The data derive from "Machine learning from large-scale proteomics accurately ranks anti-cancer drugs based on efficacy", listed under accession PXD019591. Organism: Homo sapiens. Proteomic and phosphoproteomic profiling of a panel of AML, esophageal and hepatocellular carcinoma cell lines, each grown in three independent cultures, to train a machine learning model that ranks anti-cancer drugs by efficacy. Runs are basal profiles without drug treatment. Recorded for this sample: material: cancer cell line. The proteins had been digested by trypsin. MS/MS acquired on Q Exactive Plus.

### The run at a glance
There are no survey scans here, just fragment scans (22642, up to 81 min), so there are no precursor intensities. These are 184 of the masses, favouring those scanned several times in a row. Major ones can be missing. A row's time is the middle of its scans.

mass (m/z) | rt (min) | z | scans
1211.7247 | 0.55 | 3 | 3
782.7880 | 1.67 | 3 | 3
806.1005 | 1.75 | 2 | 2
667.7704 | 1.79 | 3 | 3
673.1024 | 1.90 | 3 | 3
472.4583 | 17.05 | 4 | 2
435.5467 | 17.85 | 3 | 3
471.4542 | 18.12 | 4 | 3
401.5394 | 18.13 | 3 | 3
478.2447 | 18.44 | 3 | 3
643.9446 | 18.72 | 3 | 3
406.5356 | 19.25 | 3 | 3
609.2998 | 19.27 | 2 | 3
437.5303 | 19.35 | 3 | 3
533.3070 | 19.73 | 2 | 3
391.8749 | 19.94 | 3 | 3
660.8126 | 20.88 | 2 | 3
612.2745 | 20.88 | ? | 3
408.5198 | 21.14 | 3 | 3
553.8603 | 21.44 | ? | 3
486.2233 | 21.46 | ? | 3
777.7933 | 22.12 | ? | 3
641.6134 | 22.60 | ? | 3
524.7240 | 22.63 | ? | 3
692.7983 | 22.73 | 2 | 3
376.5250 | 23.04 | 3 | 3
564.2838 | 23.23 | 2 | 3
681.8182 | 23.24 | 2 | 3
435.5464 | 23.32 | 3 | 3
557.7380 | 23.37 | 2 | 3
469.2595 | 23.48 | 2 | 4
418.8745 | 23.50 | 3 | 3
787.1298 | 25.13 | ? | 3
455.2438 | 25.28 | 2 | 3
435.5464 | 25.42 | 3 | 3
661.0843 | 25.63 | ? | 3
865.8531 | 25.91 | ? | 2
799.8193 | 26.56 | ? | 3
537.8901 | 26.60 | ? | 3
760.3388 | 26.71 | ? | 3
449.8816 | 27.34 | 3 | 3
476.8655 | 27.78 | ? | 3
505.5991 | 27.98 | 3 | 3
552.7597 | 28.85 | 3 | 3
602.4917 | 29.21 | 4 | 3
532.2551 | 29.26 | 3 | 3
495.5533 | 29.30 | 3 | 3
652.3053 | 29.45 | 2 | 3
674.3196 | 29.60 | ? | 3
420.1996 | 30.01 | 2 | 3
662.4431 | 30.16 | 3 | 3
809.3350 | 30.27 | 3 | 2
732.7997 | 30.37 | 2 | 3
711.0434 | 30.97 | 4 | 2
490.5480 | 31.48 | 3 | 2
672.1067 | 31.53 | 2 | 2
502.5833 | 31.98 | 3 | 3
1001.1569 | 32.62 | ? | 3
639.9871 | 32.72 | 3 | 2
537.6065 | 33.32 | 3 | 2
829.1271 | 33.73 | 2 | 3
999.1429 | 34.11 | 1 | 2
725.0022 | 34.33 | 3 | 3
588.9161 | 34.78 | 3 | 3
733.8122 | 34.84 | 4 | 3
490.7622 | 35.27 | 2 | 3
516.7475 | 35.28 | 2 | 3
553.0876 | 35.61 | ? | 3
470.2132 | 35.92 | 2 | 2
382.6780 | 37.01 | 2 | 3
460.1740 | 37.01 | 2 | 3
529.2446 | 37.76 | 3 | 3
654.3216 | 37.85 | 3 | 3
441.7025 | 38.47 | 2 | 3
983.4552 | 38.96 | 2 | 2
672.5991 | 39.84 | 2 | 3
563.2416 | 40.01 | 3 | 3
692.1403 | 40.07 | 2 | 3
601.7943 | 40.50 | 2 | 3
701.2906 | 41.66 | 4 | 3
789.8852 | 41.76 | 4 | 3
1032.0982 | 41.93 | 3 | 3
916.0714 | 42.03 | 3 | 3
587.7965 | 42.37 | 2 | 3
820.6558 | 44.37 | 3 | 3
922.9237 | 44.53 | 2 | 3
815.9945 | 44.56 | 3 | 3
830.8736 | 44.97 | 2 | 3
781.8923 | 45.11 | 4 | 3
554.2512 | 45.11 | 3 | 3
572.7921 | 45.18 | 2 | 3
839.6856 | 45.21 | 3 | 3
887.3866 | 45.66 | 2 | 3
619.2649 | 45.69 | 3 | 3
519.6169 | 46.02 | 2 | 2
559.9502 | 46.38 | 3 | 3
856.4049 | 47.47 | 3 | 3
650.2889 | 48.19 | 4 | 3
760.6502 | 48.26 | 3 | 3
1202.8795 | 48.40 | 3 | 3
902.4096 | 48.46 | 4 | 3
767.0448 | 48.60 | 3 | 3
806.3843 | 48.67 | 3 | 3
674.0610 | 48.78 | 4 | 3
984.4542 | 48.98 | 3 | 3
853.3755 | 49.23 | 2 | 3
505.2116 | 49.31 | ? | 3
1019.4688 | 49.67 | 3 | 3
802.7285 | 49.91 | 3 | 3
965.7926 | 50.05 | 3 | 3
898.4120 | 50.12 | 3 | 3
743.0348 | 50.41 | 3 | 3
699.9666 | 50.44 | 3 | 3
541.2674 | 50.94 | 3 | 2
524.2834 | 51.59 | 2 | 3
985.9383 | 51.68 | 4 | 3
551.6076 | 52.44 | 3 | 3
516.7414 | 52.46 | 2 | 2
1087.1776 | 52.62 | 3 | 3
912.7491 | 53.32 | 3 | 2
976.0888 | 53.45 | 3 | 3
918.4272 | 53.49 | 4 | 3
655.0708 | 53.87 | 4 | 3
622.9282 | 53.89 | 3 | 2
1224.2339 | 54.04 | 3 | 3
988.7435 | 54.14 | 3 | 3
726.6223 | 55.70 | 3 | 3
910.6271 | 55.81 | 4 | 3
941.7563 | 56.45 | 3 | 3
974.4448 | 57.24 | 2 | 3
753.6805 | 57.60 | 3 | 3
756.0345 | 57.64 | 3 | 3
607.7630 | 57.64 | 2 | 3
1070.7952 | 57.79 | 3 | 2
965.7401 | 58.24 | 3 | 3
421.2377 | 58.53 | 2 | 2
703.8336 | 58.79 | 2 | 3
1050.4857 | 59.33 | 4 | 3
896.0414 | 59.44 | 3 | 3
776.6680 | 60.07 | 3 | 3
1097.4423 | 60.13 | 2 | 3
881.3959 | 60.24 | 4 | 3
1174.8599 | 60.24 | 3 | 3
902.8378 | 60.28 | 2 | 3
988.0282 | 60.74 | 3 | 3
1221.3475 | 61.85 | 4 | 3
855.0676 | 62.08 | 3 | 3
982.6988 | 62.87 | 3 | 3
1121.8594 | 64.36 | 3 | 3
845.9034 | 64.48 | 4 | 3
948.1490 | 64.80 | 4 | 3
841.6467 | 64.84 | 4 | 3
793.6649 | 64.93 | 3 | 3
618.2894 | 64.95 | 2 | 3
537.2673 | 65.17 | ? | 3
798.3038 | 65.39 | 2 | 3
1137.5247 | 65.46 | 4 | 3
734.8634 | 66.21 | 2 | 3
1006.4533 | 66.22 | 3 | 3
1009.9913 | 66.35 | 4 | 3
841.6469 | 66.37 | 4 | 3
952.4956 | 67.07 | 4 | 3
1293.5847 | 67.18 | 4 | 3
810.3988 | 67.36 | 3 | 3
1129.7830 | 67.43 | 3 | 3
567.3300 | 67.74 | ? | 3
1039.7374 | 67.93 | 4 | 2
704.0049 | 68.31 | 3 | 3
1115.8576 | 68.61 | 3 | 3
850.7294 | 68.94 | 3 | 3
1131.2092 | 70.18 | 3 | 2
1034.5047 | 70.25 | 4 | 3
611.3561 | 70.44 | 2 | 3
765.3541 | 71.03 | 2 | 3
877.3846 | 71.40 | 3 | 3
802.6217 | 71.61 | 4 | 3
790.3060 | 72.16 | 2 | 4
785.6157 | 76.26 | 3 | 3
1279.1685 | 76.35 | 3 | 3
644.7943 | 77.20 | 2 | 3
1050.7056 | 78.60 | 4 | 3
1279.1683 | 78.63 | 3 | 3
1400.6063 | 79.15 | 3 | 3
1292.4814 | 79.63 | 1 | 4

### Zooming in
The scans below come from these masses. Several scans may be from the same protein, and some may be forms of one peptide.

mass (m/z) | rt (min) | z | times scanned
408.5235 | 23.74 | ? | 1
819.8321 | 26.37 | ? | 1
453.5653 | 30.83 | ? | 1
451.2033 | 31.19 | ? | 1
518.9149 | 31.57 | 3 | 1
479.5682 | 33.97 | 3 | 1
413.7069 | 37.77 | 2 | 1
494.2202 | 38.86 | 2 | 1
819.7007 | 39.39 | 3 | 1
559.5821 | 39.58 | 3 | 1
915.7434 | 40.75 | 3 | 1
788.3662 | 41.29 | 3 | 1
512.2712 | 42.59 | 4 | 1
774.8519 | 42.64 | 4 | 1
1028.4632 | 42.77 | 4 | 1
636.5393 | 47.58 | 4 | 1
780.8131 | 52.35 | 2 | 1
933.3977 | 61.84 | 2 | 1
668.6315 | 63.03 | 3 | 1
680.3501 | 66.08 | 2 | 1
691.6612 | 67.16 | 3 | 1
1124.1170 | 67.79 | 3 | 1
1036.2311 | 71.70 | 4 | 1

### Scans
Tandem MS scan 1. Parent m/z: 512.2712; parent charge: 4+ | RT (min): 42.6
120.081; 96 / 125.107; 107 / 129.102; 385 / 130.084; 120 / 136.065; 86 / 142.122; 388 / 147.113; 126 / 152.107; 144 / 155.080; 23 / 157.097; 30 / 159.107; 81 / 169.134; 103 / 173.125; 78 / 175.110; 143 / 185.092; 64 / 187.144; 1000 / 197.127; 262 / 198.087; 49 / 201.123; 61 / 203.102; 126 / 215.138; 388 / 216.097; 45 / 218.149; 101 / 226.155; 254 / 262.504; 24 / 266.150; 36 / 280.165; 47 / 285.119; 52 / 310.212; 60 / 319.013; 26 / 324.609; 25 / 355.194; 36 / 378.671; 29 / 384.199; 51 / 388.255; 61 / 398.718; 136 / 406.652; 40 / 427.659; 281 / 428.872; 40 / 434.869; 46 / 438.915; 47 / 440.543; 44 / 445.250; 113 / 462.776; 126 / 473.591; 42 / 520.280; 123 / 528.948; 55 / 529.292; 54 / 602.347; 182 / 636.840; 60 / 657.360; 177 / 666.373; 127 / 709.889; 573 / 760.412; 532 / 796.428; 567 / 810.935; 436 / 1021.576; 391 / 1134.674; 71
Matched peaks: 129.102 -> y1-H2O, 130.084 -> y1-NH3, 147.113 -> y1, 157.097 -> internal PS-CO, 185.092 -> internal PS, 187.144 -> a2, 197.127 -> b2-H2O, 198.087 -> internal SQ-H2O, 201.123 -> y2-NH3, 203.102 -> internal TT, 215.138 -> b2, 216.097 -> internal SQ, 218.149 -> y2, 226.155 -> internal PK, 266.150 -> y8³⁺, 310.212 -> b3-H2O, 388.255 -> y4, 398.718 -> y8²⁺, 602.347 -> y12-H3PO4²⁺, 666.373 -> y13-H3PO4²⁺, 709.889 -> y14-H3PO4²⁺, 760.412 -> y15-H3PO4²⁺, 796.428 -> y8, 810.935 -> y16-H3PO4²⁺, 1021.576 -> y10
Putative peptide: LTLTTSQS[Phospho]LPKPSSHGLAK (0.98)
From: Hyccin (HYCC1, Q9BYI3)

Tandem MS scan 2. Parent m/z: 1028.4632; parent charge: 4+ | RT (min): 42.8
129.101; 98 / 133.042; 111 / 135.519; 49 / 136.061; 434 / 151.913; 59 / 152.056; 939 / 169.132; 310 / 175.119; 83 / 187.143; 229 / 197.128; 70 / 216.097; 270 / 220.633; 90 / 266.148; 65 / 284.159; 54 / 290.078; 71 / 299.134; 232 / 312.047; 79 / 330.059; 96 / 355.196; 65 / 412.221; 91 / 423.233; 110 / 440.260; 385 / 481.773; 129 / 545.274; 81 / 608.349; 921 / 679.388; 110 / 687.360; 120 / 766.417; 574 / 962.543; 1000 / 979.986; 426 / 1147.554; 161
Matched peaks: 133.042 -> Imm-C(cam), 175.119 -> y1, 187.143 -> a2, 197.128 -> b2-H2O, 220.633 -> y4²⁺, 266.148 -> internal PAP, 284.159 -> internal PVS, 290.078 -> internal C[Carbamidomethyl]E, 299.134 -> internal PSN, 355.196 -> internal APVS, 423.233 -> y4-NH3, 440.260 -> y4, 481.773 -> y10²⁺, 608.349 -> y6, 679.388 -> y7, 766.417 -> y8, 962.543 -> y10
Putative peptide: TLC[Carbamidomethyl]EEEEEGQGRPQQAVAS[Phospho]PSNAEDTSPAPVSAPAPPAR (0.20) or TLC[Carbamidomethyl]EEEEEGQGRPQQAVASPSNAEDTS[Phospho]PAPVSAPAPPAR (0.20) or T[Phospho]LC[Carbamidomethyl]EEEEEGQGRPQQAVASPSNAEDTSPAPVSAPAPPAR (0.10) or none of these (0.50)
The doubt is over which residue is modified.
From: EH domain-binding protein 1-like protein 1 (EHBP1L1, Q8N3D4), if the peptide is right

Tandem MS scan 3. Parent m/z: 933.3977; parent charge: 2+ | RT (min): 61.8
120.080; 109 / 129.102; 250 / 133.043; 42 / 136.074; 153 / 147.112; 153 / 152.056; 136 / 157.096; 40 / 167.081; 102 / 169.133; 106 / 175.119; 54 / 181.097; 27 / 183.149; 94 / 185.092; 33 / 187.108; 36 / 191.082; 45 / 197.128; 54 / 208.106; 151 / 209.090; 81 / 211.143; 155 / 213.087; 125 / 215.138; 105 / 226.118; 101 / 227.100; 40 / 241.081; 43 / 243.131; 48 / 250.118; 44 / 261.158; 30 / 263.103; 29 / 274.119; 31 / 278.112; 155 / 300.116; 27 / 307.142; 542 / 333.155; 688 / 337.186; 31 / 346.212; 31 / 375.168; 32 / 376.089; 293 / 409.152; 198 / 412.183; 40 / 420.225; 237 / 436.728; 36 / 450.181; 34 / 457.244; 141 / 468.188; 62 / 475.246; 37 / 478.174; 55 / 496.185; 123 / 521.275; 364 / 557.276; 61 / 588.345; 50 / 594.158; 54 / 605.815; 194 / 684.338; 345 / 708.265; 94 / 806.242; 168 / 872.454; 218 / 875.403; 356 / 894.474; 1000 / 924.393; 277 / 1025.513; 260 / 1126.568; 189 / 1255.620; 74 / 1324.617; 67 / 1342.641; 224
Matched peaks: 129.102 -> y1-H2O, 133.043 -> Imm-C(cam), 136.074 -> Imm-Y, 147.112 -> y1, 183.149 -> internal PL-CO, 197.128 -> internal TL-H2O, 208.106 -> b2-H2O, 209.090 -> b2-NH3, 211.143 -> internal PL, 215.138 -> internal TL, 226.118 -> b2, 307.142 -> y2, 375.168 -> internal TLC[Carbamidomethyl], 376.089 -> b3-NH3, 420.225 -> y3, 521.275 -> y4, 594.158 -> b5-NH3, 684.338 -> y5, 894.474 -> y7, 924.393 -> precursor-H2O²⁺, 1025.513 -> y8, 1126.568 -> y9, 1324.617 -> y11-H2O, 1342.641 -> y11
Putative peptide: QPS[Phospho]MSETMPLYTLC[Carbamidomethyl]K (0.98)
From: RNA polymerase II subunit A C-terminal domain phosphatase (CTDP1, Q9Y5B0)

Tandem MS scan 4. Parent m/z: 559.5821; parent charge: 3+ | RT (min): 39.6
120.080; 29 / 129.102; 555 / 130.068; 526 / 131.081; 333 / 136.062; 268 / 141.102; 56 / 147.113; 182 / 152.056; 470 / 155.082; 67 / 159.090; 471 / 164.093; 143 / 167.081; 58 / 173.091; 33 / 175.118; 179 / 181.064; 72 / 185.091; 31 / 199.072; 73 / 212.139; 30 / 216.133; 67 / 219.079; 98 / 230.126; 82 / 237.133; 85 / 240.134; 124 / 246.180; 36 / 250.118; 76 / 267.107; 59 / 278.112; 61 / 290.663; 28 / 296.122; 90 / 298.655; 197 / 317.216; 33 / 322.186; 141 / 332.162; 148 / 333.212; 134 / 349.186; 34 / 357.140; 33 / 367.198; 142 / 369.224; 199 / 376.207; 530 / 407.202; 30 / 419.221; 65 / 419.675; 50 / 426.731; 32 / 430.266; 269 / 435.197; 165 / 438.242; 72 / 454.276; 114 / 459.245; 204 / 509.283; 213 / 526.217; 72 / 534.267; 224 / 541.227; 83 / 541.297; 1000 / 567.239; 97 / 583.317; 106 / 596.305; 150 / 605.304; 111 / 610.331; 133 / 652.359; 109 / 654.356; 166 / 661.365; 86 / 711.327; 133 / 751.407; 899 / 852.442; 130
Matched peaks: 129.102 -> y1-H2O, 131.081 -> a2, 147.113 -> y1, 159.090 -> Imm-W, 317.216 -> y3, 357.140 -> b4-H3PO4, 367.198 -> y7-H2O²⁺, 376.207 -> y7²⁺, 426.731 -> y8²⁺, 435.197 -> internal PAEH, 454.276 -> y4, 534.267 -> internal PAEHV, 541.227 -> b6-H3PO4, 583.317 -> y5, 605.304 -> internal PAEHVA, 654.356 -> y6, 751.407 -> y7
Putative peptide: SAES[Phospho]PSWTPAEHVAK (0.75) or S[Phospho]AESPSWTPAEHVAK (0.20)
The doubt is over which residue is modified.
From: Origin recognition complex subunit 1 (ORC1, Q13415)

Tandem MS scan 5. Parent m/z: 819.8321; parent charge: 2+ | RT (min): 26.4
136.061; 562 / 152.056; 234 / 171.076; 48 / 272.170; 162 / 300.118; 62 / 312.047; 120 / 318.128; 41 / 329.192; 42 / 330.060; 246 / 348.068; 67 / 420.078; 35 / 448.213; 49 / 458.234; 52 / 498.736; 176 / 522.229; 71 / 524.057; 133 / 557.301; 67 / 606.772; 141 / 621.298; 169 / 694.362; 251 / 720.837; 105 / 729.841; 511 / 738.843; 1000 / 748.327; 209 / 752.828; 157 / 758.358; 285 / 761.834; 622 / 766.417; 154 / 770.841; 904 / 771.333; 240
Matched peaks: 171.076 -> b2-H3PO4, 300.118 -> internal TDT-H2O, 318.128 -> internal TDT, 329.192 -> y3-CH4SO, 448.213 -> y7²⁺, 458.234 -> y4-CH4SO, 498.736 -> y8²⁺, 522.229 -> y4, 557.301 -> y5-CH4SO, 606.772 -> y10²⁺, 621.298 -> y5, 694.362 -> y6-CH4SO, 758.358 -> y6, 770.841 -> precursor-H3PO4²⁺
Putative peptide: S[Phospho]TSATDTHHVEM[Oxidation]AR (0.60) or ST[Phospho]SATDTHHVEM[Oxidation]AR (0.25) or STS[Phospho]ATDTHHVEM[Oxidation]AR (0.15)
The doubt is over which residue is modified.
From: Branched-chain alpha-ketoacid dehydrogenase kinase (BCKDK, O14874)

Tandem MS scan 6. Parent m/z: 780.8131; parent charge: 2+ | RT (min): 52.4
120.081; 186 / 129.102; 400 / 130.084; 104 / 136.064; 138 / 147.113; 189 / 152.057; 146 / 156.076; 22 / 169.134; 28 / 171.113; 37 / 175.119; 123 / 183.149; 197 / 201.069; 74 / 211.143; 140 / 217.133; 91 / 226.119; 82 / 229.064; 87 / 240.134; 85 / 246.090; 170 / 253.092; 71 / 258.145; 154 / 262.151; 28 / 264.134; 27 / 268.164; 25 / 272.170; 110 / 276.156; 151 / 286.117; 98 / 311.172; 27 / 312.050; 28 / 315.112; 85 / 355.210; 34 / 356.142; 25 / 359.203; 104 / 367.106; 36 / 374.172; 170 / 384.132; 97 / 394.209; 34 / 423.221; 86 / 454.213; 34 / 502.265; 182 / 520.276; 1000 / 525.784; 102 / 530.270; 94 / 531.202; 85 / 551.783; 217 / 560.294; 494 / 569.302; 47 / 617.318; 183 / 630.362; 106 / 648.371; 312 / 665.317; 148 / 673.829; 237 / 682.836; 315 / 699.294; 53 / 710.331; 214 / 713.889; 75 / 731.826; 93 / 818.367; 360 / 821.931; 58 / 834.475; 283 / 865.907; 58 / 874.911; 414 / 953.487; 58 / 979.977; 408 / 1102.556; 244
Matched peaks: 120.081 -> Imm-F, 129.102 -> y1-H2O, 130.084 -> y1-NH3, 147.113 -> y1, 229.064 -> b2-NH3, 246.090 -> b2, 258.145 -> y2-H2O, 276.156 -> y2, 315.112 -> b3-H3PO4, 374.172 -> internal PFE, 423.221 -> y3, 502.265 -> y4-H2O, 520.276 -> y4, 525.784 -> y9-H3PO4²⁺, 630.362 -> y5-H2O, 648.371 -> y5, 731.826 -> precursor-H3PO4²⁺, 834.475 -> y7
Putative peptide: MNS[Phospho]S[Phospho]FSVKPFEK (0.95)
From: C-myc promoter-binding protein (DENND4A, Q7Z401)

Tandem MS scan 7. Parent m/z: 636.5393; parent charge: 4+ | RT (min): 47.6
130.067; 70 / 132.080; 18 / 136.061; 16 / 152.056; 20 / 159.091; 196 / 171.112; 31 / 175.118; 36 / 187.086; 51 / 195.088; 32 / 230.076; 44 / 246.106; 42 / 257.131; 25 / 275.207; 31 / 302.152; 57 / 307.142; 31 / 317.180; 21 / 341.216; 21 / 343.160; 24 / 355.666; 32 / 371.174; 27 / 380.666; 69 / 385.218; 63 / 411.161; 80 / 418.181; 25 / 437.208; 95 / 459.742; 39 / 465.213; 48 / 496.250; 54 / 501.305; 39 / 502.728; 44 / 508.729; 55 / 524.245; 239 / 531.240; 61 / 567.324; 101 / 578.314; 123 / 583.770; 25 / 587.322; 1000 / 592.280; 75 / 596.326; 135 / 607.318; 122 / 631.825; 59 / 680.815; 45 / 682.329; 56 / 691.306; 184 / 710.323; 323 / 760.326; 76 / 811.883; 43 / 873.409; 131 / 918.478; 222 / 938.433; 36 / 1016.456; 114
Matched peaks: 159.091 -> Imm-W, 195.088 -> b2, 246.106 -> internal SSA, 275.207 -> y2, 307.142 -> y7³⁺, 343.160 -> internal IDN, 355.666 -> b6²⁺, 411.161 -> b4, 459.742 -> y8-H3PO4²⁺, 496.250 -> a5, 501.305 -> y4, 508.729 -> y8²⁺, 524.245 -> b5, 631.825 -> y12-H3PO4²⁺, 680.815 -> y12²⁺, 682.329 -> a6, 710.323 -> b6, 811.883 -> y15-H3PO4²⁺, 918.478 -> y8-H3PO4, 938.433 -> b8, 1016.456 -> y8
Putative peptide: HGTDLWIDNMSSAVPNHS[Phospho]PEKK (0.99)
From: ADP-ribosylation factor GTPase-activating protein 2 (ARFGAP2, Q8N6H7)

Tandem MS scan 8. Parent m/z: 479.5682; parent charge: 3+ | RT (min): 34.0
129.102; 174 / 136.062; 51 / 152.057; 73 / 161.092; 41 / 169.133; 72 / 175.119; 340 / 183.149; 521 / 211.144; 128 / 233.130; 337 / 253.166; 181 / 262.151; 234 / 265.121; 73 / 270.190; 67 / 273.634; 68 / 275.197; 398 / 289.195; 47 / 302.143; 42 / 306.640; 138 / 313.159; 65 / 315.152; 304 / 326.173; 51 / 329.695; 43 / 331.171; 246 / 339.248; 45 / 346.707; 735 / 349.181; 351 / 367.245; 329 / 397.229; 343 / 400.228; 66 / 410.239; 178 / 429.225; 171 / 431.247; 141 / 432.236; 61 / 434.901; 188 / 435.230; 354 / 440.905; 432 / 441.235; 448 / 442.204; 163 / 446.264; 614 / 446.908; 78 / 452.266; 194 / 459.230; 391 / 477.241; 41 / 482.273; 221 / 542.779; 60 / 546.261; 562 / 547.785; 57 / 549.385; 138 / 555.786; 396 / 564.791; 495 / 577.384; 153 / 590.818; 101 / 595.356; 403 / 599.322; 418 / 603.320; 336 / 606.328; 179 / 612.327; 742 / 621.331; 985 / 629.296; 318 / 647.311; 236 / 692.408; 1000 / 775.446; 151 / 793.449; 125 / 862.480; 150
Matched peaks: 175.119 -> y1, 183.149 -> a2, 211.144 -> b2, 262.151 -> y2, 270.190 -> internal LR, 273.634 -> y5-H3PO4²⁺, 289.195 -> b5²⁺, 326.173 -> internal PLD, 331.171 -> y3-H2O, 339.248 -> a3, 346.707 -> b6²⁺, 349.181 -> y3, 367.245 -> b3, 397.229 -> b7²⁺, 446.908 -> precursor-H3PO4³⁺, 459.230 -> y4-H2O, 477.241 -> y4, 482.273 -> internal RPLD, 546.261 -> y5-H3PO4, 549.385 -> a5, 564.791 -> y10-H3PO4²⁺, 577.384 -> b5, 621.331 -> y11-H3PO4²⁺, 647.311 -> y6-H3PO4, 692.408 -> b6, 775.446 -> b7-H2O, 793.449 -> b7, 862.480 -> b8-H3PO4
Putative peptide: PLRPLDTS[Phospho]QSSR (0.60) or PLRPLDTSQS[Phospho]SR (0.35)
The doubt is over which residue is modified.
From: E3 ubiquitin-protein ligase CBL (CBL, P22681)

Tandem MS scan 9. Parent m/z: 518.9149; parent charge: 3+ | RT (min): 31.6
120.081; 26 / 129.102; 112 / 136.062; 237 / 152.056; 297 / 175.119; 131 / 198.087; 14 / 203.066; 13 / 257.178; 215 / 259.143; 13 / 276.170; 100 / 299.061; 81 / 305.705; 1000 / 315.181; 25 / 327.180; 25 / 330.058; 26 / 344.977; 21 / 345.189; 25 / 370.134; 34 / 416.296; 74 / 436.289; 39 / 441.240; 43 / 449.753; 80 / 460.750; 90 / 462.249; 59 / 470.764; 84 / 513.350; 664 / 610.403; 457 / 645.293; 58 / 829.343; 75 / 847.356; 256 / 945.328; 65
Matched peaks: 120.081 -> Imm-F, 175.119 -> y1, 203.066 -> internal DS, 257.178 -> y4²⁺, 259.143 -> b2-NH3, 276.170 -> b2, 305.705 -> y5²⁺, 345.189 -> b3-H3PO4, 416.296 -> y3, 436.289 -> internal PPLK, 513.350 -> y4, 610.403 -> y5, 645.293 -> b7-H3PO4, 847.356 -> b9-H3PO4, 945.328 -> b9
Putative peptide: KFS[Phospho]AGGDSDPPLKR (0.90) or KFSAGGDS[Phospho]DPPLKR (0.10)
The doubt is over which residue is modified.
From: Zinc finger CCCH domain-containing protein 11A (ZC3H11A, O75152)

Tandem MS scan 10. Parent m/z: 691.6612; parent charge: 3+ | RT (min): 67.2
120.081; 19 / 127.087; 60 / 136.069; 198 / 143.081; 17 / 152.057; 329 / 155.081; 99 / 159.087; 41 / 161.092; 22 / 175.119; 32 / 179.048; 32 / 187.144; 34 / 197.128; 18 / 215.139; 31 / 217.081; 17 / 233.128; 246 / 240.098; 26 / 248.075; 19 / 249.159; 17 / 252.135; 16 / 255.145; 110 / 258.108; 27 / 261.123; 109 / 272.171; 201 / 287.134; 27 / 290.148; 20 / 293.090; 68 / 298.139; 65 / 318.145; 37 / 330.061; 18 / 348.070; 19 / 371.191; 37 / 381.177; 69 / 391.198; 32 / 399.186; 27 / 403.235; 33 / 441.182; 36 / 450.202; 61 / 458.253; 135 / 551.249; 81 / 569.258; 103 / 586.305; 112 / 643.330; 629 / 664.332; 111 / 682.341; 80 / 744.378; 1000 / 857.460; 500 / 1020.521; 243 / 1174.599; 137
Matched peaks: 127.087 -> internal GP-CO, 155.081 -> internal GP, 175.119 -> y1, 187.144 -> internal TI-CO, 197.128 -> internal TI-H2O, 215.139 -> internal TI, 217.081 -> internal DT, 233.128 -> internal PY-CO, 255.145 -> y2-NH3, 258.108 -> b3-H3PO4, 261.123 -> internal PY, 272.171 -> y2, 287.134 -> internal TGQ, 318.145 -> internal GPY, 371.191 -> b4-H3PO4, 458.253 -> y3, 586.305 -> y4, 643.330 -> y5, 744.378 -> y6, 857.460 -> y7, 1020.521 -> y8, 1174.599 -> y10
Putative peptide: TS[Phospho]SLDTITGPYLTGQWPR (0.25) or TSS[Phospho]LDTITGPYLTGQWPR (0.20) or TSSLDT[Phospho]ITGPYLTGQWPR (0.20) or TSSLDTIT[Phospho]GPYLTGQWPR (0.15) or none of these (0.20)
The doubt is over which residue is modified.
From: Glucocorticoid-induced transcript 1 protein (GLCCI1, Q86VQ1)

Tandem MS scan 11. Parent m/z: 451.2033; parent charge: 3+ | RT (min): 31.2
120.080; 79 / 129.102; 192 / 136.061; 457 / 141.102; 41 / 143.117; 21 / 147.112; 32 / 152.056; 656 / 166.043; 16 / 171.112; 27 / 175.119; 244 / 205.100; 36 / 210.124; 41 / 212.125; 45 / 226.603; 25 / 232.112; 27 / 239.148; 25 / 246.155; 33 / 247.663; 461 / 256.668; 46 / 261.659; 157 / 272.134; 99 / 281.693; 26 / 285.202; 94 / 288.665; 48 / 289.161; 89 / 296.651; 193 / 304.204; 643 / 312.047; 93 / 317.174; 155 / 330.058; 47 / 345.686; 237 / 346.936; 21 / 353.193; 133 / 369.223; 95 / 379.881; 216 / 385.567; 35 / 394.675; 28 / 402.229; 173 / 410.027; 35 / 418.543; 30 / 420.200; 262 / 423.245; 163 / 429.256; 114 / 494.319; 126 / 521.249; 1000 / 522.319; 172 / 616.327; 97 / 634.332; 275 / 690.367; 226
Matched peaks: 175.119 -> y1, 226.603 -> b3²⁺, 272.134 -> y2-NH3, 285.202 -> b2, 289.161 -> y2, 418.543 -> precursor-H3PO4³⁺, 420.200 -> y3, 521.249 -> y4, 616.327 -> y5-H2O, 634.332 -> y5
Putative peptide: RKS[Phospho]S[Phospho]VLTMNR (0.99)
From: Origin recognition complex subunit 1 (ORC1, Q13415)

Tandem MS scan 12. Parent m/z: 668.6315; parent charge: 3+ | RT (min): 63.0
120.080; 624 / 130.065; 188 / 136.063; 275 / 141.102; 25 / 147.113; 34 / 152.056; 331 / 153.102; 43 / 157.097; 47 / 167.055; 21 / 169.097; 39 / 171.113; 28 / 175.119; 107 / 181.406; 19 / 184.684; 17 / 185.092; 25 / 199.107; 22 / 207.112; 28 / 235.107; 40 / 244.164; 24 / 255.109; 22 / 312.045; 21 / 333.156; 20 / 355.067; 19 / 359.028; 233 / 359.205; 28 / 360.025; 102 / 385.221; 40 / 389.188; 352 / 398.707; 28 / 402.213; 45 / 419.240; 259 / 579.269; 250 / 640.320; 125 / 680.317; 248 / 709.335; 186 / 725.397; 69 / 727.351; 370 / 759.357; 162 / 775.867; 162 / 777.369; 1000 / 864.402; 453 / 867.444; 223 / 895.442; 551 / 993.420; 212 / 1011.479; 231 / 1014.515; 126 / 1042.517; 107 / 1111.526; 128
Matched peaks: 120.080 -> Imm-F, 141.102 -> internal PA-CO, 157.097 -> internal SP-CO, 169.097 -> internal PA, 171.113 -> internal PT-CO, 175.119 -> y1, 185.092 -> internal SP, 199.107 -> internal PT, 207.112 -> internal FS-CO, 235.107 -> internal FS, 255.109 -> b2-NH3, 385.221 -> b3, 389.188 -> y6²⁺, 402.213 -> y3-NH3, 419.240 -> y3, 579.269 -> y4, 640.320 -> b5-H2O, 680.317 -> y5, 727.351 -> b6-H3PO4, 759.357 -> y6-H2O, 777.369 -> y6, 864.402 -> y7, 895.442 -> b8-H3PO4, 993.420 -> b8, 1042.517 -> b9-H3PO4
Putative peptide: DRLWSS[Phospho]PAFSPTC[Carbamidomethyl]PFR (0.60) or DRLWS[Phospho]SPAFSPTC[Carbamidomethyl]PFR (0.40)
The doubt is over which residue is modified.
From: C-myc promoter-binding protein (DENND4A, Q7Z401)

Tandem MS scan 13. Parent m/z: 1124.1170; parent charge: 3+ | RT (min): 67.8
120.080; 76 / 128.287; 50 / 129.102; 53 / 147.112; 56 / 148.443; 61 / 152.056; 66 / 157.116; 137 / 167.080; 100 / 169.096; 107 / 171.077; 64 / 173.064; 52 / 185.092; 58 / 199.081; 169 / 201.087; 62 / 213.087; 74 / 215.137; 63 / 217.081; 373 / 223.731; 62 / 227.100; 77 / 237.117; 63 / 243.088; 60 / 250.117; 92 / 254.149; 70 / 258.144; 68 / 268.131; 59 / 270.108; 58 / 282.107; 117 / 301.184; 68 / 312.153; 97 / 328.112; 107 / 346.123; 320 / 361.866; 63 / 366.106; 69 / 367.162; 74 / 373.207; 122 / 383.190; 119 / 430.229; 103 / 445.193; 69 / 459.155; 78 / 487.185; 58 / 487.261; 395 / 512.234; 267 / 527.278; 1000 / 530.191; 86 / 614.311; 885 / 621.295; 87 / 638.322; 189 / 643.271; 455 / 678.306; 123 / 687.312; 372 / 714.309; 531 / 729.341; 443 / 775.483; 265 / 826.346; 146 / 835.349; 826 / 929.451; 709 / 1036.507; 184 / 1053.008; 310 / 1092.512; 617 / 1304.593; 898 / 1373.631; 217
Matched peaks: 129.102 -> y1-H2O, 147.112 -> y1, 167.080 -> internal SP-H2O, 185.092 -> internal SP, 213.087 -> internal PD, 215.137 -> internal TL, 217.081 -> internal DT, 227.100 -> internal PE, 254.149 -> b3-H3PO4, 258.144 -> y2-H2O, 366.106 -> internal PTS[Phospho], 373.207 -> y3, 383.190 -> b4-H3PO4, 430.229 -> y4, 512.234 -> b5-H3PO4, 527.278 -> y5, 614.311 -> y6, 643.271 -> b6-H3PO4, 687.312 -> y13-H3PO4²⁺, 714.309 -> b7-H3PO4, 729.341 -> y7, 826.346 -> y15-H2O²⁺, 835.349 -> y15²⁺, 929.451 -> y9, 1092.512 -> y10, 1304.593 -> y12
Putative peptide: ALS[Phospho]EEMADTLEEGSASPTS[Phospho]PDYSLDSPGPEK (0.85) or ALSEEMADTLEEGSAS[Phospho]PTS[Phospho]PDYSLDSPGPEK (0.05)
The doubt is over which residue is modified.
From: SAM and SH3 domain-containing protein 3 (SASH3, O75995)

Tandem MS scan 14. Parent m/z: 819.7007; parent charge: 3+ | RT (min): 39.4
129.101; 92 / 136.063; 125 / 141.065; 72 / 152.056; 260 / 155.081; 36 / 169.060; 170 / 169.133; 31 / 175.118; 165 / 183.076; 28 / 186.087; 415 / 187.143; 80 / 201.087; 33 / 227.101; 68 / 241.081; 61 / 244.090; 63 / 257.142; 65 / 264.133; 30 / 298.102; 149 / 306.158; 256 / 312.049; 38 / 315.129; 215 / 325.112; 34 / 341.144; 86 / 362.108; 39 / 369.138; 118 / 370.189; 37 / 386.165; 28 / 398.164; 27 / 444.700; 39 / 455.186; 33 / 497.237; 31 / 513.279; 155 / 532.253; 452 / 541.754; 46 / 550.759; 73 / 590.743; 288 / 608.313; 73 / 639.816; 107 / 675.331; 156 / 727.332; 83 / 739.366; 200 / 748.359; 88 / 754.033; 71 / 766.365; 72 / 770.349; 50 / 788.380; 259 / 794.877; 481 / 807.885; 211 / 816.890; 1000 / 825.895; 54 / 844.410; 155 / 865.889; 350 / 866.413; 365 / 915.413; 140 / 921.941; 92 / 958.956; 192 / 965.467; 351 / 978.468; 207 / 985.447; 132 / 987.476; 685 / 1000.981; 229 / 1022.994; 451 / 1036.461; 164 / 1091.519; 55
Matched peaks: 155.081 -> internal GP, 169.060 -> b2-NH3, 175.118 -> y1, 183.076 -> internal EA-H2O, 186.087 -> b2, 201.087 -> internal EA, 227.101 -> internal PE, 244.090 -> internal NE, 298.102 -> b3-NH3, 306.158 -> y2, 315.129 -> b3, 369.138 -> b4-NH3, 386.165 -> b4, 532.253 -> y4, 639.816 -> y11-H3PO4²⁺, 675.331 -> y12-H3PO4²⁺, 727.332 -> b8, 788.380 -> y14-H3PO4²⁺, 816.890 -> y15-H3PO4²⁺, 915.413 -> y16²⁺, 958.956 -> y18-H3PO4²⁺, 987.476 -> y19-H3PO4²⁺, 1022.994 -> y20-H3PO4²⁺, 1036.461 -> y19²⁺
Putative peptide: ANEAGGQVGPEAPRPPETS[Phospho]PEMR (0.85) or ANEAGGQVGPEAPRPPET[Phospho]SPEMR (0.15)
The doubt is over which residue is modified.
From: EH domain-binding protein 1-like protein 1 (EHBP1L1, Q8N3D4)

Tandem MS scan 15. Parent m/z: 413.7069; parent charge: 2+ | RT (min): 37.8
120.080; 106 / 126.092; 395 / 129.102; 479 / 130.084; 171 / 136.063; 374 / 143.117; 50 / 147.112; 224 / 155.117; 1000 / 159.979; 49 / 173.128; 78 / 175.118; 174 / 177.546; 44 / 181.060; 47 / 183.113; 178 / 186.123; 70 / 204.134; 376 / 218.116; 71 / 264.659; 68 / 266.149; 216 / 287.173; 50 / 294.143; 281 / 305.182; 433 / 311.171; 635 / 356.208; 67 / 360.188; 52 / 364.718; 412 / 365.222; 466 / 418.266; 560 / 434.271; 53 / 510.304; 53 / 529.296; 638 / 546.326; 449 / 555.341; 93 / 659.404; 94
Matched peaks: 129.102 -> y1-H2O, 130.084 -> y1-NH3, 147.112 -> y1, 183.113 -> b2-H3PO4, 186.123 -> y2-H2O, 204.134 -> y2, 264.659 -> y5-H2O²⁺, 287.173 -> y3-H2O, 305.182 -> y3, 311.171 -> b3-H3PO4, 364.718 -> precursor-H3PO4²⁺, 418.266 -> y4, 529.296 -> y5-NH3, 546.326 -> y5, 659.404 -> y6
Putative peptide: S[Phospho]LQLTGK (0.99)
From: SUN domain-containing ossification factor (SUCO, Q9UBS9)

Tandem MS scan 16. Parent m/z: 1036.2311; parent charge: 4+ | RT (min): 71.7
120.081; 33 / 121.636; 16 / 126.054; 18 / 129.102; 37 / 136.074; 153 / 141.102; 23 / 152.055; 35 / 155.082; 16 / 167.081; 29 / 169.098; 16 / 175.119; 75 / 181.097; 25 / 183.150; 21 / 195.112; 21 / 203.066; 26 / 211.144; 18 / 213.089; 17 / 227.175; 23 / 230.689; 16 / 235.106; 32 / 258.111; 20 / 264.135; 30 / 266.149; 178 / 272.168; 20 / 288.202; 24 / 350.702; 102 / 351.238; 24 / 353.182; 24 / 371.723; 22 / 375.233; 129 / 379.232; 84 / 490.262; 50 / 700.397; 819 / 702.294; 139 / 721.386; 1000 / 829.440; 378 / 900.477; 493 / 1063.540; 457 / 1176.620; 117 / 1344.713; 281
Matched peaks: 136.074 -> Imm-Y, 141.102 -> internal PA-CO, 155.082 -> internal PG, 169.098 -> internal PA, 175.119 -> y1, 183.150 -> internal LP-CO, 195.112 -> internal PP, 203.066 -> internal DS, 211.144 -> internal LP, 227.175 -> internal LL, 235.106 -> internal YA, 266.149 -> internal PPA, 288.202 -> y2, 350.702 -> y6²⁺, 353.182 -> internal SPPA, 375.233 -> y3, 379.232 -> internal PPAL, 490.262 -> y4, 700.397 -> y6, 702.294 -> b13²⁺, 721.386 -> y13²⁺, 829.440 -> y7, 900.477 -> y8, 1063.540 -> y9, 1176.620 -> y10, 1344.713 -> y12
Putative peptide: ADS[Phospho]HEGEVAEGKLPS[Phospho]PPGPQELLDSPPALYAEPLDSLR (0.60) or ADS[Phospho]HEGEVAEGKLPSPPGPQELLDS[Phospho]PPALYAEPLDSLR (0.25) or none of these (0.15)
The doubt is over which residue is modified.
From: Docking protein 1 (DOK1, Q99704)

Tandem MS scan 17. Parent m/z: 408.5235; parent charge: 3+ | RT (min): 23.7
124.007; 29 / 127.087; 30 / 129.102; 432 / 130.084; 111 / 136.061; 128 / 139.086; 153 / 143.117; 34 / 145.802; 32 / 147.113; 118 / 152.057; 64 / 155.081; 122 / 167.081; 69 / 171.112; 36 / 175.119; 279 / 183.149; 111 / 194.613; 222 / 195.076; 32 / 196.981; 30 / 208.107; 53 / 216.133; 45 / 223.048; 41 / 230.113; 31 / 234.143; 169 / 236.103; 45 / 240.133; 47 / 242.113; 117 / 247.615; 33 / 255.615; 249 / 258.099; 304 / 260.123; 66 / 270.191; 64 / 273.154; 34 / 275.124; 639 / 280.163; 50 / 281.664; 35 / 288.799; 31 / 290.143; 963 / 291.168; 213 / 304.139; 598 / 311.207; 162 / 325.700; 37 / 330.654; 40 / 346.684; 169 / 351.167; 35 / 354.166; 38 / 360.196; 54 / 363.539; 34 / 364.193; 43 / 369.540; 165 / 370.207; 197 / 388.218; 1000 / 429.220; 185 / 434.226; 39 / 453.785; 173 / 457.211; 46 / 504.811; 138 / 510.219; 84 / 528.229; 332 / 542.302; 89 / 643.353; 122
Matched peaks: 129.102 -> y1-H2O, 130.084 -> y1-NH3, 147.113 -> y1, 194.613 -> y4²⁺, 216.133 -> y2-H2O, 234.143 -> y2, 242.113 -> internal PGS, 273.154 -> y3-H2O, 275.124 -> b2, 291.168 -> y3, 354.166 -> b3-H2O, 370.207 -> y4-H2O, 388.218 -> y4, 528.229 -> b5-H3PO4
Putative peptide: HHPSS[Phospho]PLPGSK (0.75) or HHPS[Phospho]SPLPGSK (0.25)
The doubt is over which residue is modified.
From: KAT8 regulatory NSL complex subunit 3 (KANSL3, Q9P2N6)

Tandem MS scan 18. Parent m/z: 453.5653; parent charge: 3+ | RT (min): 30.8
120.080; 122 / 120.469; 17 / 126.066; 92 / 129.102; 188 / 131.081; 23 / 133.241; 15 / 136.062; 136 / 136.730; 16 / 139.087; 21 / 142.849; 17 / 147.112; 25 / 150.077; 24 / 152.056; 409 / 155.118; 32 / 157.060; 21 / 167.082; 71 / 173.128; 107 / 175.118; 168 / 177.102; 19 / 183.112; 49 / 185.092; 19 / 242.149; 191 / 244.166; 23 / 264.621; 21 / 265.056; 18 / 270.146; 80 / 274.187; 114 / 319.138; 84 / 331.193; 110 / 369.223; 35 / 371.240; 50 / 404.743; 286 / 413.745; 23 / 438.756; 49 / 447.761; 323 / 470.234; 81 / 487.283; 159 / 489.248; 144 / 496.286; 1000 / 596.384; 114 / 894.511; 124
Matched peaks: 157.060 -> b2-H3PO4, 167.082 -> internal SP-H2O, 175.118 -> y1, 185.092 -> internal SP, 270.146 -> b3-H3PO4, 274.187 -> y2, 331.193 -> y9³⁺, 371.240 -> y3, 438.756 -> y8-H2O²⁺, 447.761 -> y8²⁺, 487.283 -> y9-H2O²⁺, 496.286 -> y9²⁺, 596.384 -> y5, 894.511 -> y8
Putative peptide: SS[Phospho]LPPNSPKPVR (0.55) or S[Phospho]SLPPNSPKPVR (0.40)
The doubt is over which residue is modified.
From: C-myc promoter-binding protein (DENND4A, Q7Z401)

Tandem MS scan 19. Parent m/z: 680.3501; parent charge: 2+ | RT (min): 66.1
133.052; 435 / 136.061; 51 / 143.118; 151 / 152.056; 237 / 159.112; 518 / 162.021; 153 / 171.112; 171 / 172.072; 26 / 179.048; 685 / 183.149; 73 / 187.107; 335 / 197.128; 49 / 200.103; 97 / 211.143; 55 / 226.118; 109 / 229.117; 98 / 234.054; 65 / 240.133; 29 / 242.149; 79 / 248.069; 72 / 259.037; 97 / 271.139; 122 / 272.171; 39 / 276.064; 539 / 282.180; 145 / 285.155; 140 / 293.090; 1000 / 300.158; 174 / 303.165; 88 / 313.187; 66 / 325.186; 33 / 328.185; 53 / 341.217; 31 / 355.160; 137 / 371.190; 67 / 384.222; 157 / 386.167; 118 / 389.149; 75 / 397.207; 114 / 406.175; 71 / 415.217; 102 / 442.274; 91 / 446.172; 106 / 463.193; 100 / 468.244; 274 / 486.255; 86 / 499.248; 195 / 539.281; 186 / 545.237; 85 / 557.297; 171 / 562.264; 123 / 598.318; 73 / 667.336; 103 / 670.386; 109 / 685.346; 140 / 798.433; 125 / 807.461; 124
Matched peaks: 143.118 -> internal GL-CO, 159.112 -> a2, 171.112 -> internal GL, 179.048 -> y1, 187.107 -> b2, 200.103 -> internal AQ, 229.117 -> internal LD, 242.149 -> internal QI, 271.139 -> internal AAQ, 276.064 -> y2-NH3, 282.180 -> b3-H2O, 285.155 -> internal GLN, 293.090 -> y2, 313.187 -> internal AQI, 328.185 -> internal VLD, 341.217 -> internal QIV, 371.190 -> internal LDAA, 384.222 -> internal AAQI, 386.167 -> internal DAAQ, 389.149 -> y3-NH3, 397.207 -> b4-H2O, 406.175 -> y3, 415.217 -> b4, 446.172 -> y4-NH3, 463.193 -> y4, 468.244 -> b5-H2O, 486.255 -> b5, 539.281 -> b6-H2O, 545.237 -> y5-NH3, 557.297 -> b6, 562.264 -> y5, 667.336 -> b7-H2O, 685.346 -> b7, 798.433 -> b8
Putative peptide: SVLDAAQIVGLNC[Carbamidomethyl] (0.99)
From: Heat shock protein 105 kDa (HSPH1, Q92598)

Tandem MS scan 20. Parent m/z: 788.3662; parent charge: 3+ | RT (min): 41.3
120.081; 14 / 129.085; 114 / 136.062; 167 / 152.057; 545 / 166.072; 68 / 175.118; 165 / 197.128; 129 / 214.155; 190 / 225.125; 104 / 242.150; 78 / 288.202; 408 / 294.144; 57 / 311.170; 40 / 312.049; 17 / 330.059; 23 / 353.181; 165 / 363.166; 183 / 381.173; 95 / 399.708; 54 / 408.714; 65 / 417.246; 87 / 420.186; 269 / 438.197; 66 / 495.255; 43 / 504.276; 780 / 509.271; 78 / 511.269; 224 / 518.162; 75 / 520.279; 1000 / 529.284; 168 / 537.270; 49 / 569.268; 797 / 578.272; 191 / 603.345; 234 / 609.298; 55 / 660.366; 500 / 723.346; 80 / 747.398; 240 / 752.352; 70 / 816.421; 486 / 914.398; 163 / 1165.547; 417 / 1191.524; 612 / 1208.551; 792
Matched peaks: none
Putative peptide: unassigned

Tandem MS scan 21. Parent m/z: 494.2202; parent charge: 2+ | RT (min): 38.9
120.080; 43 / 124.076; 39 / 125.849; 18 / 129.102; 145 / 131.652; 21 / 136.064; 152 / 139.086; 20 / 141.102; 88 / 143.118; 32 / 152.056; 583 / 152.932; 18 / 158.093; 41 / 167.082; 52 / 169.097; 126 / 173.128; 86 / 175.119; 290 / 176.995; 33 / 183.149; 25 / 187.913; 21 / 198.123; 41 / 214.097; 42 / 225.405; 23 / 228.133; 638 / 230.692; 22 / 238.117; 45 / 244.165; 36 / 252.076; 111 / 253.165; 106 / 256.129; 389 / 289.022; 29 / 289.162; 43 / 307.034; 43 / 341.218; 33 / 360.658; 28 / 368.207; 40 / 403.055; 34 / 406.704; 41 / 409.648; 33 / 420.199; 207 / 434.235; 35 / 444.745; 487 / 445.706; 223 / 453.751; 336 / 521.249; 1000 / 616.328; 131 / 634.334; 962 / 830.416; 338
Compared with scan 11, the neutral mass is about 364.16 Da lighter. Recurring here: scan 11's y1, y2, y3, y4 and y5.
Matched peaks: 158.093 -> y1-NH3, 175.119 -> y1, 256.129 -> b3-H3PO4, 289.162 -> y2, 420.199 -> y3, 521.249 -> y4, 616.328 -> y5-H2O, 634.334 -> y5
Putative peptide: SS[Phospho]VLTMNR (0.75) or S[Phospho]SVLTMNR (0.20)
The doubt is over which residue is modified.
From: Origin recognition complex subunit 1 (ORC1, Q13415)

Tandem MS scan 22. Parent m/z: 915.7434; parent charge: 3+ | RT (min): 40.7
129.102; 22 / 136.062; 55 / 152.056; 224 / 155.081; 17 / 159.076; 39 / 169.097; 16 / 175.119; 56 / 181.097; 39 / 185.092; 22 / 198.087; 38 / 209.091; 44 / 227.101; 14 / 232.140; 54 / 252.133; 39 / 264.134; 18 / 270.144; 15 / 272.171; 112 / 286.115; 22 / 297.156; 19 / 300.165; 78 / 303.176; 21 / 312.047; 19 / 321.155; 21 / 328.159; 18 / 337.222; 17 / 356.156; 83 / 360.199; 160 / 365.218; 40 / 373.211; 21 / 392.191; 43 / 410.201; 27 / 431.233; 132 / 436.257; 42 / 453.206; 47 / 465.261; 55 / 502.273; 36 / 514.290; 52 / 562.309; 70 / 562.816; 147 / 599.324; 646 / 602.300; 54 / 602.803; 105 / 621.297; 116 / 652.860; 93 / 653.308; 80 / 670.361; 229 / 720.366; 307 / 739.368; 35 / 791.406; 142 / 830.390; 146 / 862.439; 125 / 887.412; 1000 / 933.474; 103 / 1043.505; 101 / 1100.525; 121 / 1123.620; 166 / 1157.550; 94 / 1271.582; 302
Matched peaks: 159.076 -> b2, 169.097 -> internal PA, 175.119 -> y1, 232.140 -> y2, 297.156 -> internal PAAG, 300.165 -> y7²⁺, 303.176 -> y3, 356.156 -> b5-H3PO4, 360.199 -> y4, 365.218 -> internal PPAV, 431.233 -> y5, 436.257 -> internal PPAVA, 453.206 -> b6-H3PO4, 502.273 -> y6, 599.324 -> y7, 621.297 -> b8-H3PO4, 670.361 -> y8, 720.366 -> b9-H3PO4, 791.406 -> b10-H3PO4, 830.390 -> y9, 862.439 -> b11-H3PO4, 887.412 -> y10, 933.474 -> b12-H3PO4, 1043.505 -> y12, 1100.525 -> y13, 1157.550 -> y14, 1271.582 -> y16
Putative peptide: SAAGS[Phospho]PPAVAAAGSGNGAGGGGGVGC[Carbamidomethyl]APAAGAGR (0.95)
From: Glucocorticoid-induced transcript 1 protein (GLCCI1, Q86VQ1)

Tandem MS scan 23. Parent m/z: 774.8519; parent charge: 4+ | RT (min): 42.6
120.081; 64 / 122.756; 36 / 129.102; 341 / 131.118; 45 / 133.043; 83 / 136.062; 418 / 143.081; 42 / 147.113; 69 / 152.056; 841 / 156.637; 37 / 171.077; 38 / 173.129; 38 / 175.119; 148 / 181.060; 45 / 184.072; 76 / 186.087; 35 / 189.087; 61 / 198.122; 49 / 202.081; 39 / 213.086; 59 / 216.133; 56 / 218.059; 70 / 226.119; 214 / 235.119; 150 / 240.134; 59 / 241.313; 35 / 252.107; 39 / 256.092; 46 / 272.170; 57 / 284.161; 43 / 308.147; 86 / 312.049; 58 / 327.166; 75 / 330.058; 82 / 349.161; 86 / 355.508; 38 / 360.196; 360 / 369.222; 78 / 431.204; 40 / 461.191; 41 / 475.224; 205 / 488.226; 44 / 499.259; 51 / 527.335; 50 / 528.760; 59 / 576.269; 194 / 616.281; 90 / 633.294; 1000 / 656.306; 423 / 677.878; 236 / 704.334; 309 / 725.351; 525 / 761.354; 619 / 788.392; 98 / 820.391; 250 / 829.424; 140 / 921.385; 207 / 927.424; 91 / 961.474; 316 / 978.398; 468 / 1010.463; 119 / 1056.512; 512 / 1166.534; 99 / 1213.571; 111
Matched peaks: 120.081 -> Imm-F, 133.043 -> Imm-C(cam), 143.081 -> b3-H3PO4²⁺, 175.119 -> y1, 186.087 -> internal AN, 198.122 -> b2-H2O, 216.133 -> b2, 218.059 -> internal GC[Carbamidomethyl], 235.119 -> internal PH, 252.107 -> internal HN, 308.147 -> y6-H2O²⁺, 349.161 -> internal PHN, 360.196 -> y3, 461.191 -> y9²⁺, 475.224 -> y4, 576.269 -> y5, 633.294 -> y6, 656.306 -> b12-H2O²⁺, 704.334 -> y7, 761.354 -> y8, 788.392 -> b7-H3PO4, 921.385 -> y9, 961.474 -> b19-H3PO4²⁺, 978.398 -> y10, 1010.463 -> b19²⁺
Putative peptide: SKS[Phospho]FEQVSGVTVPHNPSSAVGC[Carbamidomethyl]GAGTDANR (0.40) or S[Phospho]KSFEQVSGVTVPHNPSSAVGC[Carbamidomethyl]GAGTDANR (0.35) or SKSFEQVS[Phospho]GVTVPHNPSSAVGC[Carbamidomethyl]GAGTDANR (0.05) or none of these (0.20)
The doubt is over which residue is modified.
From: Hyccin (HYCC1, Q9BYI3)

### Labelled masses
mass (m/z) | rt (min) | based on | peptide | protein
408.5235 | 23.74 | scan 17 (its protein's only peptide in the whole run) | HHPSS[Phospho]PLPGSK (site uncertain) | KANSL3 (rests on one peptide)
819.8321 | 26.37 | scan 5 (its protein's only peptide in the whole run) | S[Phospho]TSATDTHHVEM[Oxidation]AR (site uncertain) | BCKDK (rests on one peptide)
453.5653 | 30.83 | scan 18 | SS[Phospho]LPPNSPKPVR (site uncertain) | DENND4A
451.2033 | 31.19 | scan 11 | RKS[Phospho]S[Phospho]VLTMNR | ORC1
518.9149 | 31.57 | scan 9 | KFS[Phospho]AGGDSDPPLKR (site uncertain) | ZC3H11A
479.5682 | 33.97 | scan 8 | PLRPLDTS[Phospho]QSSR (site uncertain) | CBL
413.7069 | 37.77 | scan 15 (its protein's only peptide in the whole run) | S[Phospho]LQLTGK | SUCO (rests on one peptide)
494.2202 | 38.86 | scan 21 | SS[Phospho]VLTMNR (site uncertain) | ORC1
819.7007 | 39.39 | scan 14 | ANEAGGQVGPEAPRPPETS[Phospho]PEMR (site uncertain) | EHBP1L1
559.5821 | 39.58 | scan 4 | SAES[Phospho]PSWTPAEHVAK (site uncertain) | ORC1
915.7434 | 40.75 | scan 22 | SAAGS[Phospho]PPAVAAAGSGNGAGGGGGVGC[Carbamidomethyl]APAAGAGR | GLCCI1
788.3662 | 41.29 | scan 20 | no label | -
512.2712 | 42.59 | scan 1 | LTLTTSQS[Phospho]LPKPSSHGLAK | HYCC1
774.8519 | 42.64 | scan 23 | SKS[Phospho]FEQVSGVTVPHNPSSAVGC[Carbamidomethyl]GAGTDANR (site uncertain) | HYCC1
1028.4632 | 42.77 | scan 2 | TLC[Carbamidomethyl]EEEEEGQGRPQQAVAS[Phospho]PSNAEDTSPAPVSAPAPPAR (only a guess) | EHBP1L1, if the peptide is right
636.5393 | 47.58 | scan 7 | HGTDLWIDNMSSAVPNHS[Phospho]PEKK | ARFGAP2
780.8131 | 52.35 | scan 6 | MNS[Phospho]S[Phospho]FSVKPFEK | DENND4A
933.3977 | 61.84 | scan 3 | QPS[Phospho]MSETMPLYTLC[Carbamidomethyl]K | CTDP1
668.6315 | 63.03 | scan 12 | DRLWSS[Phospho]PAFSPTC[Carbamidomethyl]PFR (site uncertain) | DENND4A
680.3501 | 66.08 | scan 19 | SVLDAAQIVGLNC[Carbamidomethyl] | HSPH1
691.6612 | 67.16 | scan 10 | TS[Phospho]SLDTITGPYLTGQWPR (site uncertain) | GLCCI1
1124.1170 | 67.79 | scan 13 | ALS[Phospho]EEMADTLEEGSASPTS[Phospho]PDYSLDSPGPEK (site uncertain) | SASH3
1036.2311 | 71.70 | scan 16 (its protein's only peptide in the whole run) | ADS[Phospho]HEGEVAEGKLPS[Phospho]PPGPQELLDSPPALYAEPLDSLR (site uncertain) | DOK1 (rests on one peptide)

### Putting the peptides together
- Scans 1 and 23: 2 peptides of Hyccin (HYCC1, Q9BYI3). These scans cover residues 426-444 and 451-480 of its 521 residues.
- Scans 4, 11 and 21: 3 peptides of Origin recognition complex subunit 1 (ORC1, Q13415). These scans cover residues 196-210 and 381-390 of its 861 residues.
- Scans 6, 12 and 18: 3 peptides of C-myc promoter-binding protein (DENND4A, Q7Z401). These scans cover residues 1149-1160, 1250-1261 and 1277-1292 of its 1863 residues.
- Scans 10 and 22: 2 peptides of Glucocorticoid-induced transcript 1 protein (GLCCI1, Q86VQ1). These scans cover residues 26-59 and 170-187 of its 547 residues.